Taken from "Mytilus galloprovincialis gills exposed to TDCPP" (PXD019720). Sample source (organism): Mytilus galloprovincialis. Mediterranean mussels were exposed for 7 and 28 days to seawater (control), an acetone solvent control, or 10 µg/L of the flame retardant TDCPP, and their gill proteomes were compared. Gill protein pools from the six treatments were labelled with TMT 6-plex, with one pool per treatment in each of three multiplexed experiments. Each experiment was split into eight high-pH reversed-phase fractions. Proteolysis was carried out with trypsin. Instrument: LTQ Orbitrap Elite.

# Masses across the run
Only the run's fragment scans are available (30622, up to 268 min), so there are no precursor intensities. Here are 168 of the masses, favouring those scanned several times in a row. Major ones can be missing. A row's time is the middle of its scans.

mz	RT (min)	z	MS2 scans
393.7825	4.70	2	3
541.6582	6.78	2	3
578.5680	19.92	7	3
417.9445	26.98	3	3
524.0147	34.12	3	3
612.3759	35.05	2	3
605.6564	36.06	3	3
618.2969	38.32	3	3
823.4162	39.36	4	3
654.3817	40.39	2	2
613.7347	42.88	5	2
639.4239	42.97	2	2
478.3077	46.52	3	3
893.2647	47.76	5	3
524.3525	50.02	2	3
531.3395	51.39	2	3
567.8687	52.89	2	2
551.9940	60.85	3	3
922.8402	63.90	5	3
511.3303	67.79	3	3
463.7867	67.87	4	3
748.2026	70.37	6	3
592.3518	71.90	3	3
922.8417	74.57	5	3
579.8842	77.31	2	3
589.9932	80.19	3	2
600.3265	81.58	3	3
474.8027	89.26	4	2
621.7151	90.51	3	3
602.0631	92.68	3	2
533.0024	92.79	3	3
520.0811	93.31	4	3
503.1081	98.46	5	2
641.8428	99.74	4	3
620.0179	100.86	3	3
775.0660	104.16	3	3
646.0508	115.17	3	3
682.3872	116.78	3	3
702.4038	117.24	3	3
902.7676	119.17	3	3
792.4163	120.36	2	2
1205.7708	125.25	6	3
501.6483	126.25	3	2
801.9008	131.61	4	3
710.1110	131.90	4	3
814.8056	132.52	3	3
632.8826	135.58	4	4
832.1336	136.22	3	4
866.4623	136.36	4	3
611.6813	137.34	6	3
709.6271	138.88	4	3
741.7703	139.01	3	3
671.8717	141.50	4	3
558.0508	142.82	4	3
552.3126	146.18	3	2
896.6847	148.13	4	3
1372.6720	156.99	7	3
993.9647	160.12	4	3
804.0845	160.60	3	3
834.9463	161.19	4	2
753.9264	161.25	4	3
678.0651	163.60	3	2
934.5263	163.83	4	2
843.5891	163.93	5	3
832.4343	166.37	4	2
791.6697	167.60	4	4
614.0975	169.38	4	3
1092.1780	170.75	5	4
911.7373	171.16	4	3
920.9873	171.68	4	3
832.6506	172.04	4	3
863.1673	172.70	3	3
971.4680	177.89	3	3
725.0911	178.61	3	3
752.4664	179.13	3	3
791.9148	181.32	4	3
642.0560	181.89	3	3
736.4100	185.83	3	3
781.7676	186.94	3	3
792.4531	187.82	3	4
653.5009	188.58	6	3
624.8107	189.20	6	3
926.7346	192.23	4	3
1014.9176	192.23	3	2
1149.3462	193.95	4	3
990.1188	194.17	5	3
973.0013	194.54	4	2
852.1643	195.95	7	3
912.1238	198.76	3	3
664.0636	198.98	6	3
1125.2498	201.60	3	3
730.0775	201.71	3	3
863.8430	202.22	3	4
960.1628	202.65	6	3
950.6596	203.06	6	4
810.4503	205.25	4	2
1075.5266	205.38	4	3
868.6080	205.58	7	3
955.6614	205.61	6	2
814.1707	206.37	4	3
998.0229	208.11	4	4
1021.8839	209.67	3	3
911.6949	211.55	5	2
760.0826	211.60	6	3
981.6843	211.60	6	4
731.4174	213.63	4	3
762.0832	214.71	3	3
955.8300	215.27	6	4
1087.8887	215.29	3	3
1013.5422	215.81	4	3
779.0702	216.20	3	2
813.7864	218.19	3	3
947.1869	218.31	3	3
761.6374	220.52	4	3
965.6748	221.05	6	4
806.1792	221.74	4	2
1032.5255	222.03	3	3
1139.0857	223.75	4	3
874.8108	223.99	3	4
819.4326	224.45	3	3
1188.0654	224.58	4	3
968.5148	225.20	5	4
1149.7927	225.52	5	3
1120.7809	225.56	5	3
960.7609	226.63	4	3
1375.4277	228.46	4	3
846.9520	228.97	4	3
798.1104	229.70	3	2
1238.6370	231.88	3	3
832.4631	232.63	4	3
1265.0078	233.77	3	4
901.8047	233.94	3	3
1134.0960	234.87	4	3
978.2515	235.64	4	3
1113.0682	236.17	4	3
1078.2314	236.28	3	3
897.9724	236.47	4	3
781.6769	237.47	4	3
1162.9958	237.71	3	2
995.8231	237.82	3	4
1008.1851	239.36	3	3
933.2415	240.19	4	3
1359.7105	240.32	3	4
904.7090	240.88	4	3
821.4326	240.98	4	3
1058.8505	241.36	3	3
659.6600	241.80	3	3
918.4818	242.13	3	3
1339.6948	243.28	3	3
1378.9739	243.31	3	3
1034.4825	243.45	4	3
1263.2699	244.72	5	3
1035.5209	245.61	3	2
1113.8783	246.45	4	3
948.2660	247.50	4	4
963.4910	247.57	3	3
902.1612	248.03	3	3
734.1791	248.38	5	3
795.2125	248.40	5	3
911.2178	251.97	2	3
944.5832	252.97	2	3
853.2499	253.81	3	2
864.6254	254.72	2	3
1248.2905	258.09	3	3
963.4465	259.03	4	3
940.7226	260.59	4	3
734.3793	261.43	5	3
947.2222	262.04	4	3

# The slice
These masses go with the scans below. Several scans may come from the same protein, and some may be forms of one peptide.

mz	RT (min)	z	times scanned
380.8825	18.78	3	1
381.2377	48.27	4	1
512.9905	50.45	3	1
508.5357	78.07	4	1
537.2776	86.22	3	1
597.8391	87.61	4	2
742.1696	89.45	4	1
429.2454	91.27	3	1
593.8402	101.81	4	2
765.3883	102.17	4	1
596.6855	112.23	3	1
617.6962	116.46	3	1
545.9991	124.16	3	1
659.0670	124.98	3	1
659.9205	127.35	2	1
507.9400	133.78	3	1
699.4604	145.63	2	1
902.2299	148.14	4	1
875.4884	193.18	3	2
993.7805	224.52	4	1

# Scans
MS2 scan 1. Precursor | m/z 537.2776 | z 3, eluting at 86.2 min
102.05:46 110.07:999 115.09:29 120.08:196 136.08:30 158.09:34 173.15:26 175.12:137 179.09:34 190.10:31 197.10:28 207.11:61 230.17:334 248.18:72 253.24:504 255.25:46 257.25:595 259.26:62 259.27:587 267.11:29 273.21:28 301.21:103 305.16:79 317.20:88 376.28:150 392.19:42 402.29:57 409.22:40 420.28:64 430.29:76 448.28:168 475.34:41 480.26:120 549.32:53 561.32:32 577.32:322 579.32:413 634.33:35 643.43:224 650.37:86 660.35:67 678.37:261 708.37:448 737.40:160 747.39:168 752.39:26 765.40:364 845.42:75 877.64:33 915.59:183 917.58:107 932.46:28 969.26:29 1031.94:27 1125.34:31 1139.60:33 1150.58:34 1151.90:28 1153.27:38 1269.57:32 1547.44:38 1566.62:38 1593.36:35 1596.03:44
Peptide matches:
#1 (tmt)-AFETSHEVASFR | 99%
Explained peaks: 102.05 (E immonium) | 110.07 (H immonium) | 120.08 (F immonium) | 158.09 (y1-NH3) | 175.12 (y1) | 230.17 (tag ion) | 267.11 (HE internal) | 273.21 (a1) | 301.21 (b1) | 305.16 (y2-NH3) | 392.19 (y3-NH3) | 409.22 (y3) | 420.28 (a2) | 448.28 (b2) | 480.26 (y4) | 549.32 (a3) | 561.32 (y5-H2O) | 577.32 (b3) | 579.32 (y5) | 650.37 (a4) | 660.35 (b4-H2O) | 678.37 (b4) | 708.37 (y6) | 737.40 (a5) | 747.39 (b5-H2O) | 765.40 (b5) | 845.42 (y7) | 932.46 (y8)

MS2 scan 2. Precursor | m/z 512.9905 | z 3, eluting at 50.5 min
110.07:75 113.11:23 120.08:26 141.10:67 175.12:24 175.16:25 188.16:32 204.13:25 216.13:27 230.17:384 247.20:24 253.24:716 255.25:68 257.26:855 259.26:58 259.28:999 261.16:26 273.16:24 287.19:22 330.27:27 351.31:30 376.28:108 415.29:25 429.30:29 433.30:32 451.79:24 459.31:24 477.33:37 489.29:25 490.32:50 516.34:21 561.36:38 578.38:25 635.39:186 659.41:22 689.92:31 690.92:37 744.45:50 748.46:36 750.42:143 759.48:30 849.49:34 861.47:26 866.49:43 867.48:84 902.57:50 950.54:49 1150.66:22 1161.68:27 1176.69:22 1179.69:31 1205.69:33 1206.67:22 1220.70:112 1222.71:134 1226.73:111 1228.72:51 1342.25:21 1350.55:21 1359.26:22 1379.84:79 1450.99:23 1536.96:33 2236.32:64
Peptide matches:
#1 (tmt)-K(tmt)TVN(deam)GTTK(tmt) | 90%
Explained peaks: 230.17 (tag ion) | 376.28 (y1) | 451.79 (b4²⁺) | 459.31 (y2-H2O) | 477.33 (y2) | 578.38 (y3) | 635.39 (y4) | 750.42 (y5) | 849.49 (y6) | 902.57 (b4) | 950.54 (y7) | 1161.68 (b7) | 1536.96 (prec)

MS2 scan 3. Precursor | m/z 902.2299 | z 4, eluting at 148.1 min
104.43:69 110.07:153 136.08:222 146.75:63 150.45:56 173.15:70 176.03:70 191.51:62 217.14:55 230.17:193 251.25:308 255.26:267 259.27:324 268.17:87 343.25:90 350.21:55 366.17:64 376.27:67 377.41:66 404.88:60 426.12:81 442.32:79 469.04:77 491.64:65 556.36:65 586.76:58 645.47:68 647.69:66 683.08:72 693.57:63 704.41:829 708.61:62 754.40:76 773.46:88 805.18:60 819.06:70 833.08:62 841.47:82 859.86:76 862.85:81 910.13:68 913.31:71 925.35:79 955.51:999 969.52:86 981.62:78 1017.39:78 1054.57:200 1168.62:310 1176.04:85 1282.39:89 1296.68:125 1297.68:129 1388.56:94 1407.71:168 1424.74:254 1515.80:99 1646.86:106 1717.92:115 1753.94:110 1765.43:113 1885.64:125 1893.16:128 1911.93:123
Peptide matches:
#1 (tmt)-LVNEGGK(tmt)EVEFGGYMIQQNVGGHPVAVYR | 90%
Explained peaks: 110.07 (H immonium) | 136.08 (Y immonium) | 230.17 (tag ion) | 268.17 (PVA internal) | 343.25 (b1) | 442.32 (b2) | 556.36 (b3) | 704.41 (y6) | 841.47 (y7) | 955.51 (y9) | 969.52 (b14²⁺) | 1054.57 (y10) | 1168.62 (y11) | 1296.68 (y12) | 1297.68 (y12 M+1) | 1407.71 (y13-NH3) | 1424.74 (y13)

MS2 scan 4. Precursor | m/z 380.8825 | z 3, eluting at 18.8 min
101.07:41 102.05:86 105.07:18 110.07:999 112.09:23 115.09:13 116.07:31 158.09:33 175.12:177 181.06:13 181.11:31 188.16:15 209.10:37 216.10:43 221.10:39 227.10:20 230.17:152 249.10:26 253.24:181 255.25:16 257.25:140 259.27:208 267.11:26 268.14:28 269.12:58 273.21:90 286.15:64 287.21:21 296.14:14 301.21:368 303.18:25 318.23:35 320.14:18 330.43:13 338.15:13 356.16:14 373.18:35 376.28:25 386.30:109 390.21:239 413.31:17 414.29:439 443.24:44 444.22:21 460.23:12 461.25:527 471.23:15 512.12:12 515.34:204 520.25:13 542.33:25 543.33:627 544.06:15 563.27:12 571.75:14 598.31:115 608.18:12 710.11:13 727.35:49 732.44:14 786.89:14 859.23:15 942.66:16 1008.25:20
Peptide matches:
#1 (tmt)-AIEHASQR | 99%
Explained peaks: 101.07 (Q immonium) | 102.05 (E immonium) | 110.07 (H immonium) | 112.09 (R-NH3 immonium) | 158.09 (y1-NH3) | 175.12 (y1) | 181.11 (HA-CO internal) | 209.10 (HA internal) | 216.10 (SQ internal) | 230.17 (tag ion) | 249.10 (EH-H2O internal) | 267.11 (EH internal) | 273.21 (a1) | 286.15 (y2-NH3) | 296.14 (HAS internal) | 301.21 (b1) | 303.18 (y2) | 320.14 (EHA-H2O internal) | 338.15 (EHA internal) | 373.18 (y3-NH3) | 386.30 (a2) | 390.21 (y3) | 414.29 (b2) | 443.24 (y4-H2O) | 444.22 (y4-NH3) | 461.25 (y4) | 515.34 (a3) | 543.33 (b3) | 598.31 (y5) | 727.35 (y6)

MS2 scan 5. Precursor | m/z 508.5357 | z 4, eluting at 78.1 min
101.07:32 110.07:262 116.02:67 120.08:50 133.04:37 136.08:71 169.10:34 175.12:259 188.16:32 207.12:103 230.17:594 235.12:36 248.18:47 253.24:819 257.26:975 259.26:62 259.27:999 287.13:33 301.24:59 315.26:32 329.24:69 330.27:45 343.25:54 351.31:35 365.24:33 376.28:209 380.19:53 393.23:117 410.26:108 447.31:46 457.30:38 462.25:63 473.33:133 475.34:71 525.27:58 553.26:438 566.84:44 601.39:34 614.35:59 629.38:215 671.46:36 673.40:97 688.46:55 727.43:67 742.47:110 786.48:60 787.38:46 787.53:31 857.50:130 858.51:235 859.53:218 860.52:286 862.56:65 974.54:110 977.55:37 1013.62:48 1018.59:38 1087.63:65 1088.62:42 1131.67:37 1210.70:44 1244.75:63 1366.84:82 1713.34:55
Peptide matches:
#1 (tmt)-YC(cam)PHLLANTAEK(tmt)R | 99%
Explained peaks: 110.07 (H immonium) | 133.04 (C(cam) immonium) | 136.08 (Y immonium) | 175.12 (y1) | 230.17 (tag ion) | 365.24 (a1) | 393.23 (b1) | 525.27 (a2) | 553.26 (b2) | 787.38 (b4) | 1018.59 (y7) | 1131.67 (y8) | 1244.75 (y9)

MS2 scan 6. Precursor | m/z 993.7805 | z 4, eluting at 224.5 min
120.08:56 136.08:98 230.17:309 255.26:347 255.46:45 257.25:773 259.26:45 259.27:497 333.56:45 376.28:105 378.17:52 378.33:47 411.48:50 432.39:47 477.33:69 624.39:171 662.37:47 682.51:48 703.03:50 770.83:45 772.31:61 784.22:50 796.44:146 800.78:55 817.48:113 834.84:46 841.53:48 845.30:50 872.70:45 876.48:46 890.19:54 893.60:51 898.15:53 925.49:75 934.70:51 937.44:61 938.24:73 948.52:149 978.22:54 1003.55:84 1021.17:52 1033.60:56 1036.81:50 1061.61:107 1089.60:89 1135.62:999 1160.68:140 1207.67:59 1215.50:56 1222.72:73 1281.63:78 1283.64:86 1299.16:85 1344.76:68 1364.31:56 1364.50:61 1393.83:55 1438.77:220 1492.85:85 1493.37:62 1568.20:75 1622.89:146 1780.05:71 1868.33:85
Peptide matches:
#1 (tmt)-DK(tmt)DMIVYDYFDETVSSLK(tmt)PLEGDFTK(tmt) | 99%
Explained peaks: 120.08 (F immonium) | 136.08 (Y immonium) | 230.17 (tag ion) | 376.28 (y1) | 378.17 (VYD internal) | 477.33 (y2) | 624.39 (y3) | 662.37 (b7²⁺) | 796.44 (y5) | 817.48 (b3) | 925.49 (y6) | 948.52 (b4) | 1061.61 (b5) | 1135.62 (y8) | 1160.68 (b6) | 1438.77 (b8) | 1492.85 (y9) | 1780.05 (y12)

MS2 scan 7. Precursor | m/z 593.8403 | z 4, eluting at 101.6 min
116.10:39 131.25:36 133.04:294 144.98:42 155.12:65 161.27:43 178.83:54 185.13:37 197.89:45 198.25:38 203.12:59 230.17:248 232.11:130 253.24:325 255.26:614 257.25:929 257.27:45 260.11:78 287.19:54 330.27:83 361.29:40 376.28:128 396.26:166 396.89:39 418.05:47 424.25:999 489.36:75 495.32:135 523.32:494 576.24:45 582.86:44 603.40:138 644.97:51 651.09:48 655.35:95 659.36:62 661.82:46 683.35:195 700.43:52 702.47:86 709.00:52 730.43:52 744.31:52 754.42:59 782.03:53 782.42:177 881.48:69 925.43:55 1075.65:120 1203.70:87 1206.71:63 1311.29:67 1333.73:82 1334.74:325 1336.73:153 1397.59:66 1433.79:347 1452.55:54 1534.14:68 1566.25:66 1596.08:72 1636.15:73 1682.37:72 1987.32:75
Peptide matches:
#1 (tmt)-GHVC(cam)VVMEGDK(tmt)VNLK(tmt) | 99%
Explained peaks: 133.04 (C(cam) immonium) | 230.17 (tag ion) | 287.19 (b1) | 376.28 (y1) | 396.26 (a2) | 424.25 (b2) | 489.36 (y2) | 495.32 (a3) | 523.32 (b3) | 603.40 (y3) | 655.35 (a4) | 659.36 (EGDK(tmt) internal) | 683.35 (b4) | 702.47 (y4) | 754.42 (a5) | 782.42 (b5) | 881.48 (b6)

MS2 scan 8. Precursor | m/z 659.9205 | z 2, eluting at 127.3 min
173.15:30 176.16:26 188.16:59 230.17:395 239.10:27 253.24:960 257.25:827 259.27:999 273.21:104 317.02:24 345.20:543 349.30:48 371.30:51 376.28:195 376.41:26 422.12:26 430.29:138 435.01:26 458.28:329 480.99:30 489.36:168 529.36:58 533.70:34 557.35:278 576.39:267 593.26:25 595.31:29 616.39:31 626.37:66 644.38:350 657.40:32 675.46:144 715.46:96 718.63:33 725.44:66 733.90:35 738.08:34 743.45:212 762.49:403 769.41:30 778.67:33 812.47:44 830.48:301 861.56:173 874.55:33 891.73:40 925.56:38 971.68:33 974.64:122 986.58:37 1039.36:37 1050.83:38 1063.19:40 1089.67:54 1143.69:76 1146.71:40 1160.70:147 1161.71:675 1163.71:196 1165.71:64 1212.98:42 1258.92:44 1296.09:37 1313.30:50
Peptide matches:
#1 (tmt)-DIVSVSLK(tmt) | 99%
Explained peaks: 230.17 (tag ion) | 345.20 (b1) | 376.28 (y1) | 430.29 (a2) | 458.28 (b2) | 489.36 (y2) | 529.36 (a3) | 557.35 (b3) | 576.39 (y3) | 616.39 (a4) | 626.37 (b4-H2O) | 644.38 (b4) | 675.46 (y4) | 715.46 (a5) | 725.44 (b5-H2O) | 743.45 (b5) | 762.49 (y5) | 812.47 (b6-H2O) | 830.48 (b6) | 861.56 (y6) | 925.56 (b7-H2O) | 974.64 (y7)

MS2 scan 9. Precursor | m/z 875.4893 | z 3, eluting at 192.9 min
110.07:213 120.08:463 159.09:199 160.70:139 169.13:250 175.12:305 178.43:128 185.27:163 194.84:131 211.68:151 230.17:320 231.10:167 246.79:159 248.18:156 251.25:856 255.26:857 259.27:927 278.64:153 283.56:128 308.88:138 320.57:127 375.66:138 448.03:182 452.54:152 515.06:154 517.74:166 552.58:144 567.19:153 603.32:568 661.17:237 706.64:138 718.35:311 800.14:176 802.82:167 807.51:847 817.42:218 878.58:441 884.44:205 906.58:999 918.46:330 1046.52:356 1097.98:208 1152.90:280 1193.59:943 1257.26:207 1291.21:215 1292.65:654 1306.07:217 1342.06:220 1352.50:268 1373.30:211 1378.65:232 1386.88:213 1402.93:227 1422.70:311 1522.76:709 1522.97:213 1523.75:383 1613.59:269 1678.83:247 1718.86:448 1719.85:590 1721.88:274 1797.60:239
Peptide matches:
#1 (tmt)-K(tmt)YGVPVTEVFQTVDLWER | 99%
Explained peaks: 120.08 (F immonium) | 159.09 (W immonium) | 175.12 (y1) | 230.17 (tag ion) | 603.32 (y4) | 718.35 (y5) | 807.51 (b3) | 817.42 (y6) | 878.58 (a4) | 906.58 (b4) | 918.46 (y7) | 1046.52 (y8) | 1193.59 (y9) | 1292.65 (y10) | 1522.76 (y12) | 1718.86 (y14) | 1719.85 (y14 M+1)

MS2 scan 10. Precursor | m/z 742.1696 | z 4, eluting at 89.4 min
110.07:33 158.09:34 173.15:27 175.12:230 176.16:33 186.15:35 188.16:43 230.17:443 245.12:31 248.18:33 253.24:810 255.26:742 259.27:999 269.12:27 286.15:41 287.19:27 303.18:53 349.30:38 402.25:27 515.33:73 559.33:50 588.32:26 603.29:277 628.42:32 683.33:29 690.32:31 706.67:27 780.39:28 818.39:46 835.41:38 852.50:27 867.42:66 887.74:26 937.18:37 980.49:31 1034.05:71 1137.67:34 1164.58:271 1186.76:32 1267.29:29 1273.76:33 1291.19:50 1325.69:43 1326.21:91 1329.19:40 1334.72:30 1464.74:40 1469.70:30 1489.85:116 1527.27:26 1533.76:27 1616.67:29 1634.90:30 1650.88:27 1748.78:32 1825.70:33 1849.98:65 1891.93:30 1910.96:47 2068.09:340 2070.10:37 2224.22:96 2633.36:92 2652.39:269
Peptide matches:
#1 (tmt)-GGSGDSQK(tmt)STLSESSNK(tmt)ILVQR | 99%
Explained peaks: 158.09 (y1-NH3) | 175.12 (y1) | 230.17 (tag ion) | 286.15 (y2-NH3) | 287.19 (b1) | 303.18 (y2) | 402.25 (y3) | 515.33 (y4) | 588.32 (b8²⁺) | 603.29 (b5) | 628.42 (y5) | 690.32 (b6) | 818.39 (b7) | 852.50 (y13²⁺) | 1186.76 (y8) | 1489.85 (y11)

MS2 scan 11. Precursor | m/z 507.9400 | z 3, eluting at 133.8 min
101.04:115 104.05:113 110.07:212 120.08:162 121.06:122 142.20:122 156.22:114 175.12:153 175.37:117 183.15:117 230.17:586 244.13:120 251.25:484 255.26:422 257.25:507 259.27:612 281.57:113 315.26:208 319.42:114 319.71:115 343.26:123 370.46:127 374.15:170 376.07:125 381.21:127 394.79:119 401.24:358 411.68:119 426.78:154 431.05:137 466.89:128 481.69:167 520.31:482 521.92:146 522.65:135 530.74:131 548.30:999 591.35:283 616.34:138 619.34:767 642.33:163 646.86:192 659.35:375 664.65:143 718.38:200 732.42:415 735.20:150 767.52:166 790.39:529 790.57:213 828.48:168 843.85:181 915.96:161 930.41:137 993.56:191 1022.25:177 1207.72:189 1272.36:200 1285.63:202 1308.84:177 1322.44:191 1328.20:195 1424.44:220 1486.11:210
Peptide matches:
#1 (tmt)-GGGFALMQNIER | 99%
Explained peaks: 104.05 (M immonium) | 120.08 (F immonium) | 175.12 (y1) | 230.17 (tag ion) | 374.15 (MQN internal) | 401.24 (b3) | 520.31 (a4) | 548.30 (b4) | 591.35 (a5) | 619.34 (b5) | 642.33 (y5-NH3) | 659.35 (y5) | 732.42 (b6) | 790.39 (y6)

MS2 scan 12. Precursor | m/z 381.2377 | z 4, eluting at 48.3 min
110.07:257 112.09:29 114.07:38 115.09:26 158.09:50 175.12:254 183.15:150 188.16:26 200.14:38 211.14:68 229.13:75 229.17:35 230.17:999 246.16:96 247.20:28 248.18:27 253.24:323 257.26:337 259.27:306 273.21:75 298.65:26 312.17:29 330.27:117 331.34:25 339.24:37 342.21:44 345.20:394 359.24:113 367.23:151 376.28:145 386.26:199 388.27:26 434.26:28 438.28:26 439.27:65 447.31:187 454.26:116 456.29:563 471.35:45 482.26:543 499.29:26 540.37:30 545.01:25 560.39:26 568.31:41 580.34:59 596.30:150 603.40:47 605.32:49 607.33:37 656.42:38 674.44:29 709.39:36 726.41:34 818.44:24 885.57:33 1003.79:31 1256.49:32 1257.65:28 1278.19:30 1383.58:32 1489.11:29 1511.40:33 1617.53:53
Peptide matches:
#1 (tmt)-DHNLK(tmt)PLAR | 99%
Explained peaks: 110.07 (H immonium) | 112.09 (R-NH3 immonium) | 158.09 (y1-NH3) | 175.12 (y1) | 229.13 (y2-NH3) | 230.17 (tag ion) | 246.16 (y2) | 298.65 (b3²⁺) | 342.21 (y3-NH3) | 345.20 (b1) | 359.24 (y3) | 438.28 (y4-H2O) | 439.27 (y4-NH3) | 454.26 (a2) | 456.29 (y4) | 482.26 (b2) | 568.31 (a3) | 596.30 (b3) | 709.39 (b4)

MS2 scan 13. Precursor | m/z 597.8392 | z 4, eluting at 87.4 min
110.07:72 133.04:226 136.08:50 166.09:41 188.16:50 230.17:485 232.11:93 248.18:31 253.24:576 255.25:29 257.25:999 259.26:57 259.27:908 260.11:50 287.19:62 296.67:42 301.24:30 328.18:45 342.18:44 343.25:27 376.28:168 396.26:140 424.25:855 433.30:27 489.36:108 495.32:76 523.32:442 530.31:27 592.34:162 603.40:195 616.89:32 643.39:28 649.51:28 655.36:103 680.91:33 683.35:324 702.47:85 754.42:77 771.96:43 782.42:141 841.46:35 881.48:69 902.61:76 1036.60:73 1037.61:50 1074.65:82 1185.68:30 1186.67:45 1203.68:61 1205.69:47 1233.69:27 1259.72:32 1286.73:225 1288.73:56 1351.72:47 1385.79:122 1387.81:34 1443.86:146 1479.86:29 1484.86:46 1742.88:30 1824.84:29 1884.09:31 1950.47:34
Against scan 7, the neutral mass is about 16.00 Da heavier. The peaks in common include that scan's b3, b4, b5, b6, y1, y2, y3 and y4.
Peptide matches:
#1 (tmt)-GHVC(cam)VVM(ox)EGDK(tmt)VNLK(tmt) | 99%
Explained peaks: 110.07 (H immonium) | 133.04 (C(cam) immonium) | 230.17 (tag ion) | 287.19 (b1) | 342.18 (b4²⁺) | 376.28 (y1) | 396.26 (a2) | 424.25 (b2) | 489.36 (y2) | 495.32 (a3) | 523.32 (b3) | 530.31 (GDK(tmt) internal) | 603.40 (y3) | 655.36 (a4) | 680.91 (y8²⁺) | 683.35 (b4) | 702.47 (y4) | 754.42 (a5) | 782.42 (b5) | 881.48 (b6) | 1443.86 (y9-CH4SO)

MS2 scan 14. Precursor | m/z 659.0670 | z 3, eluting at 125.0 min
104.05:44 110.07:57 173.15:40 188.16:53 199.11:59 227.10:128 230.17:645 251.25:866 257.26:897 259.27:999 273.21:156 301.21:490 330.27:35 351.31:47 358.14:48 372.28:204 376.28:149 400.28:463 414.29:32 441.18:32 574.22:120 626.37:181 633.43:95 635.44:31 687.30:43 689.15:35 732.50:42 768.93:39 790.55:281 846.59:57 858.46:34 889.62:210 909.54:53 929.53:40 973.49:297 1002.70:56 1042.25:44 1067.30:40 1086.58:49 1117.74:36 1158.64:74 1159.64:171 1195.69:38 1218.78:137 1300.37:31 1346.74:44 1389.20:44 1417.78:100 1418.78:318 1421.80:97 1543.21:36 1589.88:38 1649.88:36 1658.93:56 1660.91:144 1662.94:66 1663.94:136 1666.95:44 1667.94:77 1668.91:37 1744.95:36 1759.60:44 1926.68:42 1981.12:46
Peptide matches:
#1 (tmt)-AVPEMTDIVGK(tmt)K(tmt) | 99%
Explained peaks: 104.05 (M immonium) | 230.17 (tag ion) | 273.21 (a1) | 301.21 (b1) | 358.14 (PEM internal) | 372.28 (a2) | 376.28 (y1) | 400.28 (b2) | 574.22 (PEMTD internal) | 626.37 (b4) | 687.30 (PEMTDI internal) | 790.55 (y3) | 858.46 (b6) | 889.62 (y4) | 973.49 (b7) | 1002.70 (y5) | 1086.58 (b8) | 1117.74 (y6) | 1218.78 (y7)

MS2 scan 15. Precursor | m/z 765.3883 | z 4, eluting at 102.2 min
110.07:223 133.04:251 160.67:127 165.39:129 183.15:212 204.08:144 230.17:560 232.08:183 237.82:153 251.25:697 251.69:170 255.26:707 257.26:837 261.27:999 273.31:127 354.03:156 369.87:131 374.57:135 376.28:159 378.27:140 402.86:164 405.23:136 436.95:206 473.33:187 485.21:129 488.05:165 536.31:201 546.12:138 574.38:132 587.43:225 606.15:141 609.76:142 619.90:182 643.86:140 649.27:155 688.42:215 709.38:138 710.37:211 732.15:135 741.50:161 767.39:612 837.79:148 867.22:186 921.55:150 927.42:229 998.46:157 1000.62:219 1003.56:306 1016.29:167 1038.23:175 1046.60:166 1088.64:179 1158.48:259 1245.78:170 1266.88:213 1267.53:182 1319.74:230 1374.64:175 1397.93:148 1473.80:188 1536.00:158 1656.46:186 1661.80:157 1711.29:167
Peptide matches:
#1 (tmt)-K(tmt)PGTM(ox)DTLPSSTPLC(cam)AC(cam)GSSC(cam)K(tmt) | 90%
Explained peaks: 133.04 (C(cam) immonium) | 230.17 (tag ion) | 376.28 (y1) | 536.31 (y2) | 587.43 (b1) | 710.37 (y4) | 741.50 (b3) | 767.39 (y5) | 927.42 (y6) | 998.46 (y7) | 1158.48 (y8)

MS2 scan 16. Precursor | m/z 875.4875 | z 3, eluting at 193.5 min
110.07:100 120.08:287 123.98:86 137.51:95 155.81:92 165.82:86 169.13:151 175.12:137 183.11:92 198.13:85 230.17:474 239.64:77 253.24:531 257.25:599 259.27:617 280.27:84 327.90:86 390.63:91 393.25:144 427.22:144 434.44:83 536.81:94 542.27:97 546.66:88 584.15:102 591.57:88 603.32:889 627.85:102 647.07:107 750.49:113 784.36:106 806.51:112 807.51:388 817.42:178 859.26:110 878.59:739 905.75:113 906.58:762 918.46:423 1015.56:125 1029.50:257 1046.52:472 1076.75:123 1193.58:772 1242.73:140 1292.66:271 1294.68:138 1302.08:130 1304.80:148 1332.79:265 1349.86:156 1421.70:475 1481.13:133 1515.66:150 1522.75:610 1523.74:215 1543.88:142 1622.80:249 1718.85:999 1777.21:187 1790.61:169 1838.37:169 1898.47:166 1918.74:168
Same precursor as scan 9. Shared peaks include scan 9's y4, y6, y7, y8, y9, y10, y12 and y14.
Peptide matches:
#1 (tmt)-K(tmt)YGVPVTEVFQTVDLWER | 99%
Explained peaks: 120.08 (F immonium) | 175.12 (y1) | 230.17 (tag ion) | 427.22 (PVTE internal) | 603.32 (y4) | 750.49 (b2) | 807.51 (b3) | 817.42 (y6) | 878.59 (a4) | 906.58 (b4) | 918.46 (y7) | 1029.50 (y8-NH3) | 1046.52 (y8) | 1193.58 (y9) | 1292.66 (y10) | 1304.80 (a8) | 1332.79 (b8) | 1421.70 (y11) | 1522.75 (y12) | 1718.85 (y14)

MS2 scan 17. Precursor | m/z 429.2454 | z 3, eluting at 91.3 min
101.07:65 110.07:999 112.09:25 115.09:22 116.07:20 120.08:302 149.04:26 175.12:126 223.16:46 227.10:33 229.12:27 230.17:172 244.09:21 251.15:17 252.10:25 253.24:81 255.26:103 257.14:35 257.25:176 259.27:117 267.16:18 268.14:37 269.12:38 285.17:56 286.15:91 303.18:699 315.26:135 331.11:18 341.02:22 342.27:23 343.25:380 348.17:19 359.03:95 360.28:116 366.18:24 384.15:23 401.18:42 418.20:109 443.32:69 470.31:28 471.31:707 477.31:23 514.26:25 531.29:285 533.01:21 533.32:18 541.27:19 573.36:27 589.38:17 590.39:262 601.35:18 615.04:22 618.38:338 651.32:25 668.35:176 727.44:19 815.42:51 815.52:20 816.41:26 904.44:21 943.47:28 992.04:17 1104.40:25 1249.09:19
Peptide matches:
#1 (tmt)-IQFHLDQR | 99%
Explained peaks: 101.07 (Q immonium) | 110.07 (H immonium) | 112.09 (R-NH3 immonium) | 120.08 (F immonium) | 175.12 (y1) | 223.16 (HL-CO internal) | 229.12 (LD internal) | 230.17 (tag ion) | 244.09 (DQ internal) | 251.15 (HL internal) | 257.14 (y4-H2O²⁺) | 285.17 (y2-H2O) | 286.15 (y2-NH3) | 303.18 (y2) | 315.26 (a1) | 343.25 (b1) | 366.18 (HLD internal) | 401.18 (y3-NH3) | 418.20 (y3) | 443.32 (a2) | 471.31 (b2) | 514.26 (y4-NH3) | 531.29 (y4) | 590.39 (a3) | 601.35 (b3-NH3) | 618.38 (b3) | 651.32 (y5-NH3) | 668.35 (y5) | 815.42 (y6) | 943.47 (y7)

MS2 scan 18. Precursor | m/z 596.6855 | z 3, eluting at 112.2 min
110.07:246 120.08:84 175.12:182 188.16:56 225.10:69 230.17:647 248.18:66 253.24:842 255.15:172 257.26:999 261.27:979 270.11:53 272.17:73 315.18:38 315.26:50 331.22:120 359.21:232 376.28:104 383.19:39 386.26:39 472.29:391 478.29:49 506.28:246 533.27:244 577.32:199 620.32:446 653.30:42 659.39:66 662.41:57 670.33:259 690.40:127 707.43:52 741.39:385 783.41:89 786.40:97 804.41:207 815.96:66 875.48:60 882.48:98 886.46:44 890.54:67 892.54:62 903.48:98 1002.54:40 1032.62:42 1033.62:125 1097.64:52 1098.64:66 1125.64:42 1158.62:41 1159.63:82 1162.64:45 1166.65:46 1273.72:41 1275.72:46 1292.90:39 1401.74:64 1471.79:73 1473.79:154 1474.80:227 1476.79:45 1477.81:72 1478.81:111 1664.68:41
Peptide matches:
#1 (tmt)-EFAIK(tmt)PGDISPR | 99%
Explained peaks: 120.08 (F immonium) | 175.12 (y1) | 230.17 (tag ion) | 255.15 (y2-NH3) | 270.11 (PGD internal) | 272.17 (y2) | 331.22 (a1) | 359.21 (b1) | 383.19 (PGDI internal) | 472.29 (y4) | 478.29 (a2) | 506.28 (b2) | 577.32 (b3) | 662.41 (a4) | 690.40 (b4) | 741.39 (y7) | 1098.64 (y8)

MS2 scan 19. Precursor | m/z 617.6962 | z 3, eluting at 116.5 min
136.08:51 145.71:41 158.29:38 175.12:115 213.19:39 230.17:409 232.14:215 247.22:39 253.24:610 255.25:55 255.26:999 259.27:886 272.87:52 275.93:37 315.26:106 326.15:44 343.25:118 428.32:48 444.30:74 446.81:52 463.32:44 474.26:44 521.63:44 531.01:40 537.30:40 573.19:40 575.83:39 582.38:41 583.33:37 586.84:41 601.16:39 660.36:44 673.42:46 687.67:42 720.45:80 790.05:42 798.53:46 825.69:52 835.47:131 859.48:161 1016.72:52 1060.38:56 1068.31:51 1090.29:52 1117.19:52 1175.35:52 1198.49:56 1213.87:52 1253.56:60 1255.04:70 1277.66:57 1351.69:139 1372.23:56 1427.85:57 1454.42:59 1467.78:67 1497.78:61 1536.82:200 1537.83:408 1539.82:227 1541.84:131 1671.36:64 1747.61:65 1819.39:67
Peptide matches:
#1 (tmt)-ITLYDK(tmt)ANLEGR | 90%
Explained peaks: 136.08 (Y immonium) | 175.12 (y1) | 230.17 (tag ion) | 232.14 (y2) | 315.26 (a1) | 343.25 (b1) | 444.30 (b2) | 474.26 (y4) | 720.45 (b4) | 835.47 (b5) | 1277.66 (y9-NH3)

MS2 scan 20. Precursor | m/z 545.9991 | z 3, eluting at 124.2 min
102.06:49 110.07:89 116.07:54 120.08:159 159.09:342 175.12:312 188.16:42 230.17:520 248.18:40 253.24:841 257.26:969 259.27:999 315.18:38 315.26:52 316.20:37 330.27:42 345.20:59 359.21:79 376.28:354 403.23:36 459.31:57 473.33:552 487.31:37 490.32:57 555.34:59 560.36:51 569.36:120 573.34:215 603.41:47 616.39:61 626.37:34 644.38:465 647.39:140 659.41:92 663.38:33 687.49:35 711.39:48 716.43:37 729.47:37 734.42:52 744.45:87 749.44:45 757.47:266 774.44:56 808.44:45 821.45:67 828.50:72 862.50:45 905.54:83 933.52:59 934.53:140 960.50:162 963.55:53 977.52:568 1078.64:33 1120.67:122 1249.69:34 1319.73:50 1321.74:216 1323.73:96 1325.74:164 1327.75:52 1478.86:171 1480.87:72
Peptide matches:
#1 (tmt)-DK(tmt)LSAFIVER | 90%
Explained peaks: 102.06 (E immonium) | 120.08 (F immonium) | 175.12 (y1) | 230.17 (tag ion) | 345.20 (b1) | 403.23 (y3) | 487.31 (b5²⁺) | 663.38 (y5) | 734.42 (y6) | 821.45 (y7) | 934.53 (y8) | 1120.67 (b6)

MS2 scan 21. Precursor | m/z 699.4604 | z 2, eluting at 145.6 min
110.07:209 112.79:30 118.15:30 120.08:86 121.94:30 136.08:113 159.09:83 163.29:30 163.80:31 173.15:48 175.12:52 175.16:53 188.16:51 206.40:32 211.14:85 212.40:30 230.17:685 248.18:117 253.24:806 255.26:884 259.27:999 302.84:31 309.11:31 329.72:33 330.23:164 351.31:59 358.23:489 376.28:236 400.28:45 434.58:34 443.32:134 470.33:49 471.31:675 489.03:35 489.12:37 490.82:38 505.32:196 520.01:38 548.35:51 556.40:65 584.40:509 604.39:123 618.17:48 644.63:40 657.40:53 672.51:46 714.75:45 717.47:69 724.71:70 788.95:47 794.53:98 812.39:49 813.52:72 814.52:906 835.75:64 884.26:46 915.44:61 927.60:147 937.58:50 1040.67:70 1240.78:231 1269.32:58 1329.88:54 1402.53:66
Peptide matches:
#1 (tmt)-QLLPLVEK(tmt) | 99%
Explained peaks: 230.17 (tag ion) | 330.23 (a1) | 358.23 (b1) | 376.28 (y1) | 443.32 (a2) | 471.31 (b2) | 505.32 (y2) | 556.40 (a3) | 584.40 (b3) | 604.39 (y3) | 717.47 (y4) | 794.53 (b5) | 814.52 (y5) | 927.60 (y6)

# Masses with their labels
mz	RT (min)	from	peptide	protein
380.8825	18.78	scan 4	(tmt)-AIEHASQR	Very long-chain specific acyl-CoA dehydrogenase, mitochondrial (A0A8B6BWA9)
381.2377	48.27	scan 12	(tmt)-DHNLK(tmt)PLAR	Acetyl-CoA acyltransferase 2 (A0A8B6C5G7)
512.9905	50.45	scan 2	(tmt)-K(tmt)TVN(deam)GTTK(tmt)	Uncharacterized protein (A0A8B6HIW0)
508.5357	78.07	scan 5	(tmt)-YC(cam)PHLLANTAEK(tmt)R	Adenosine deaminase (A0A8B6FHJ8)
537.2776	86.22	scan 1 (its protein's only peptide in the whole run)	(tmt)-AFETSHEVASFR	Cilia- and flagella-associated protein 44 (A0A8B6HGZ8) (rests on one peptide)
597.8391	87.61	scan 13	(tmt)-GHVC(cam)VVM(ox)EGDK(tmt)VNLK(tmt)	Beta/gamma crystallin 'Greek key' domain-containing protein (A0A8B6BM26)
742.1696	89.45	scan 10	(tmt)-GGSGDSQK(tmt)STLSESSNK(tmt)ILVQR	Uncharacterized protein (A0A8B6HIW0)
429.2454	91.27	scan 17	(tmt)-IQFHLDQR	Beta/gamma crystallin 'Greek key' domain-containing protein (A0A8B6BM26)
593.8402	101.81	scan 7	(tmt)-GHVC(cam)VVMEGDK(tmt)VNLK(tmt)	Beta/gamma crystallin 'Greek key' domain-containing protein (A0A8B6BM26)
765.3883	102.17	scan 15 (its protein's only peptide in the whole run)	(tmt)-K(tmt)PGTM(ox)DTLPSSTPLC(cam)AC(cam)GSSC(cam)K(tmt)	Uncharacterized protein (A0A8B6DDV8) (rests on one peptide)
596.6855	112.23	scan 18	(tmt)-EFAIK(tmt)PGDISPR	Adenosine deaminase (A0A8B6FHJ8)
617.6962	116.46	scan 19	(tmt)-ITLYDK(tmt)ANLEGR	Beta/gamma crystallin 'Greek key' domain-containing protein (A0A8B6BM26)
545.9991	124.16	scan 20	(tmt)-DK(tmt)LSAFIVER	Very long-chain specific acyl-CoA dehydrogenase, mitochondrial (A0A8B6BWA9)
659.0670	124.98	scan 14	(tmt)-AVPEMTDIVGK(tmt)K(tmt)	Electron transfer flavoprotein subunit alpha (A0A8B6GN87)
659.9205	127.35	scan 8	(tmt)-DIVSVSLK(tmt)	Uncharacterized protein (A0A8B6HIW0)
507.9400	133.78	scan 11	(tmt)-GGGFALMQNIER	Transgelin (A0A8B6CXE7)
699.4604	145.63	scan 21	(tmt)-QLLPLVEK(tmt)	Ubiquitin carboxyl-terminal hydrolase (A0A8B6C5W8)
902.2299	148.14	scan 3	(tmt)-LVNEGGK(tmt)EVEFGGYMIQQNVGGHPVAVYR	LTD domain-containing protein (A0A8B6BUK4)
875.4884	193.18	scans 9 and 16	(tmt)-K(tmt)YGVPVTEVFQTVDLWER	Transgelin (A0A8B6CXE7)
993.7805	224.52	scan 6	(tmt)-DK(tmt)DMIVYDYFDETVSSLK(tmt)PLEGDFTK(tmt)	Beta/gamma crystallin 'Greek key' domain-containing protein (A0A8B6BM26)

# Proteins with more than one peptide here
- Scans 2, 8 and 10: 3 peptides of Uncharacterized protein (MGAL_10B077567, A0A8B6HIW0). These scans cover residues 460-481, 515-522 and 528-535 of its 599 residues.
- Scans 4 and 20: 2 peptides of Very long-chain specific acyl-CoA dehydrogenase, mitochondrial (MGAL_10B037094, A0A8B6BWA9). These scans cover residues 113-122 and 195-202 of its 490 residues.
- Scans 5 and 18: 2 peptides of Adenosine deaminase (MGAL_10B079906, A0A8B6FHJ8). These scans cover residues 98-122 of its 927 residues.
- Scans 6, 7, 13, 17 and 19: 4 peptides of Beta/gamma crystallin 'Greek key' domain-containing protein (MGAL_10B016810, A0A8B6BM26). These scans cover residues 11-22, 62-76, 82-107 and 205-212 of its 372 residues.
- Scans 9, 11 and 16: 2 peptides of Transgelin (MGAL_10B015749, A0A8B6CXE7). These scans cover residues 60-71 and 78-95 of its 172 residues.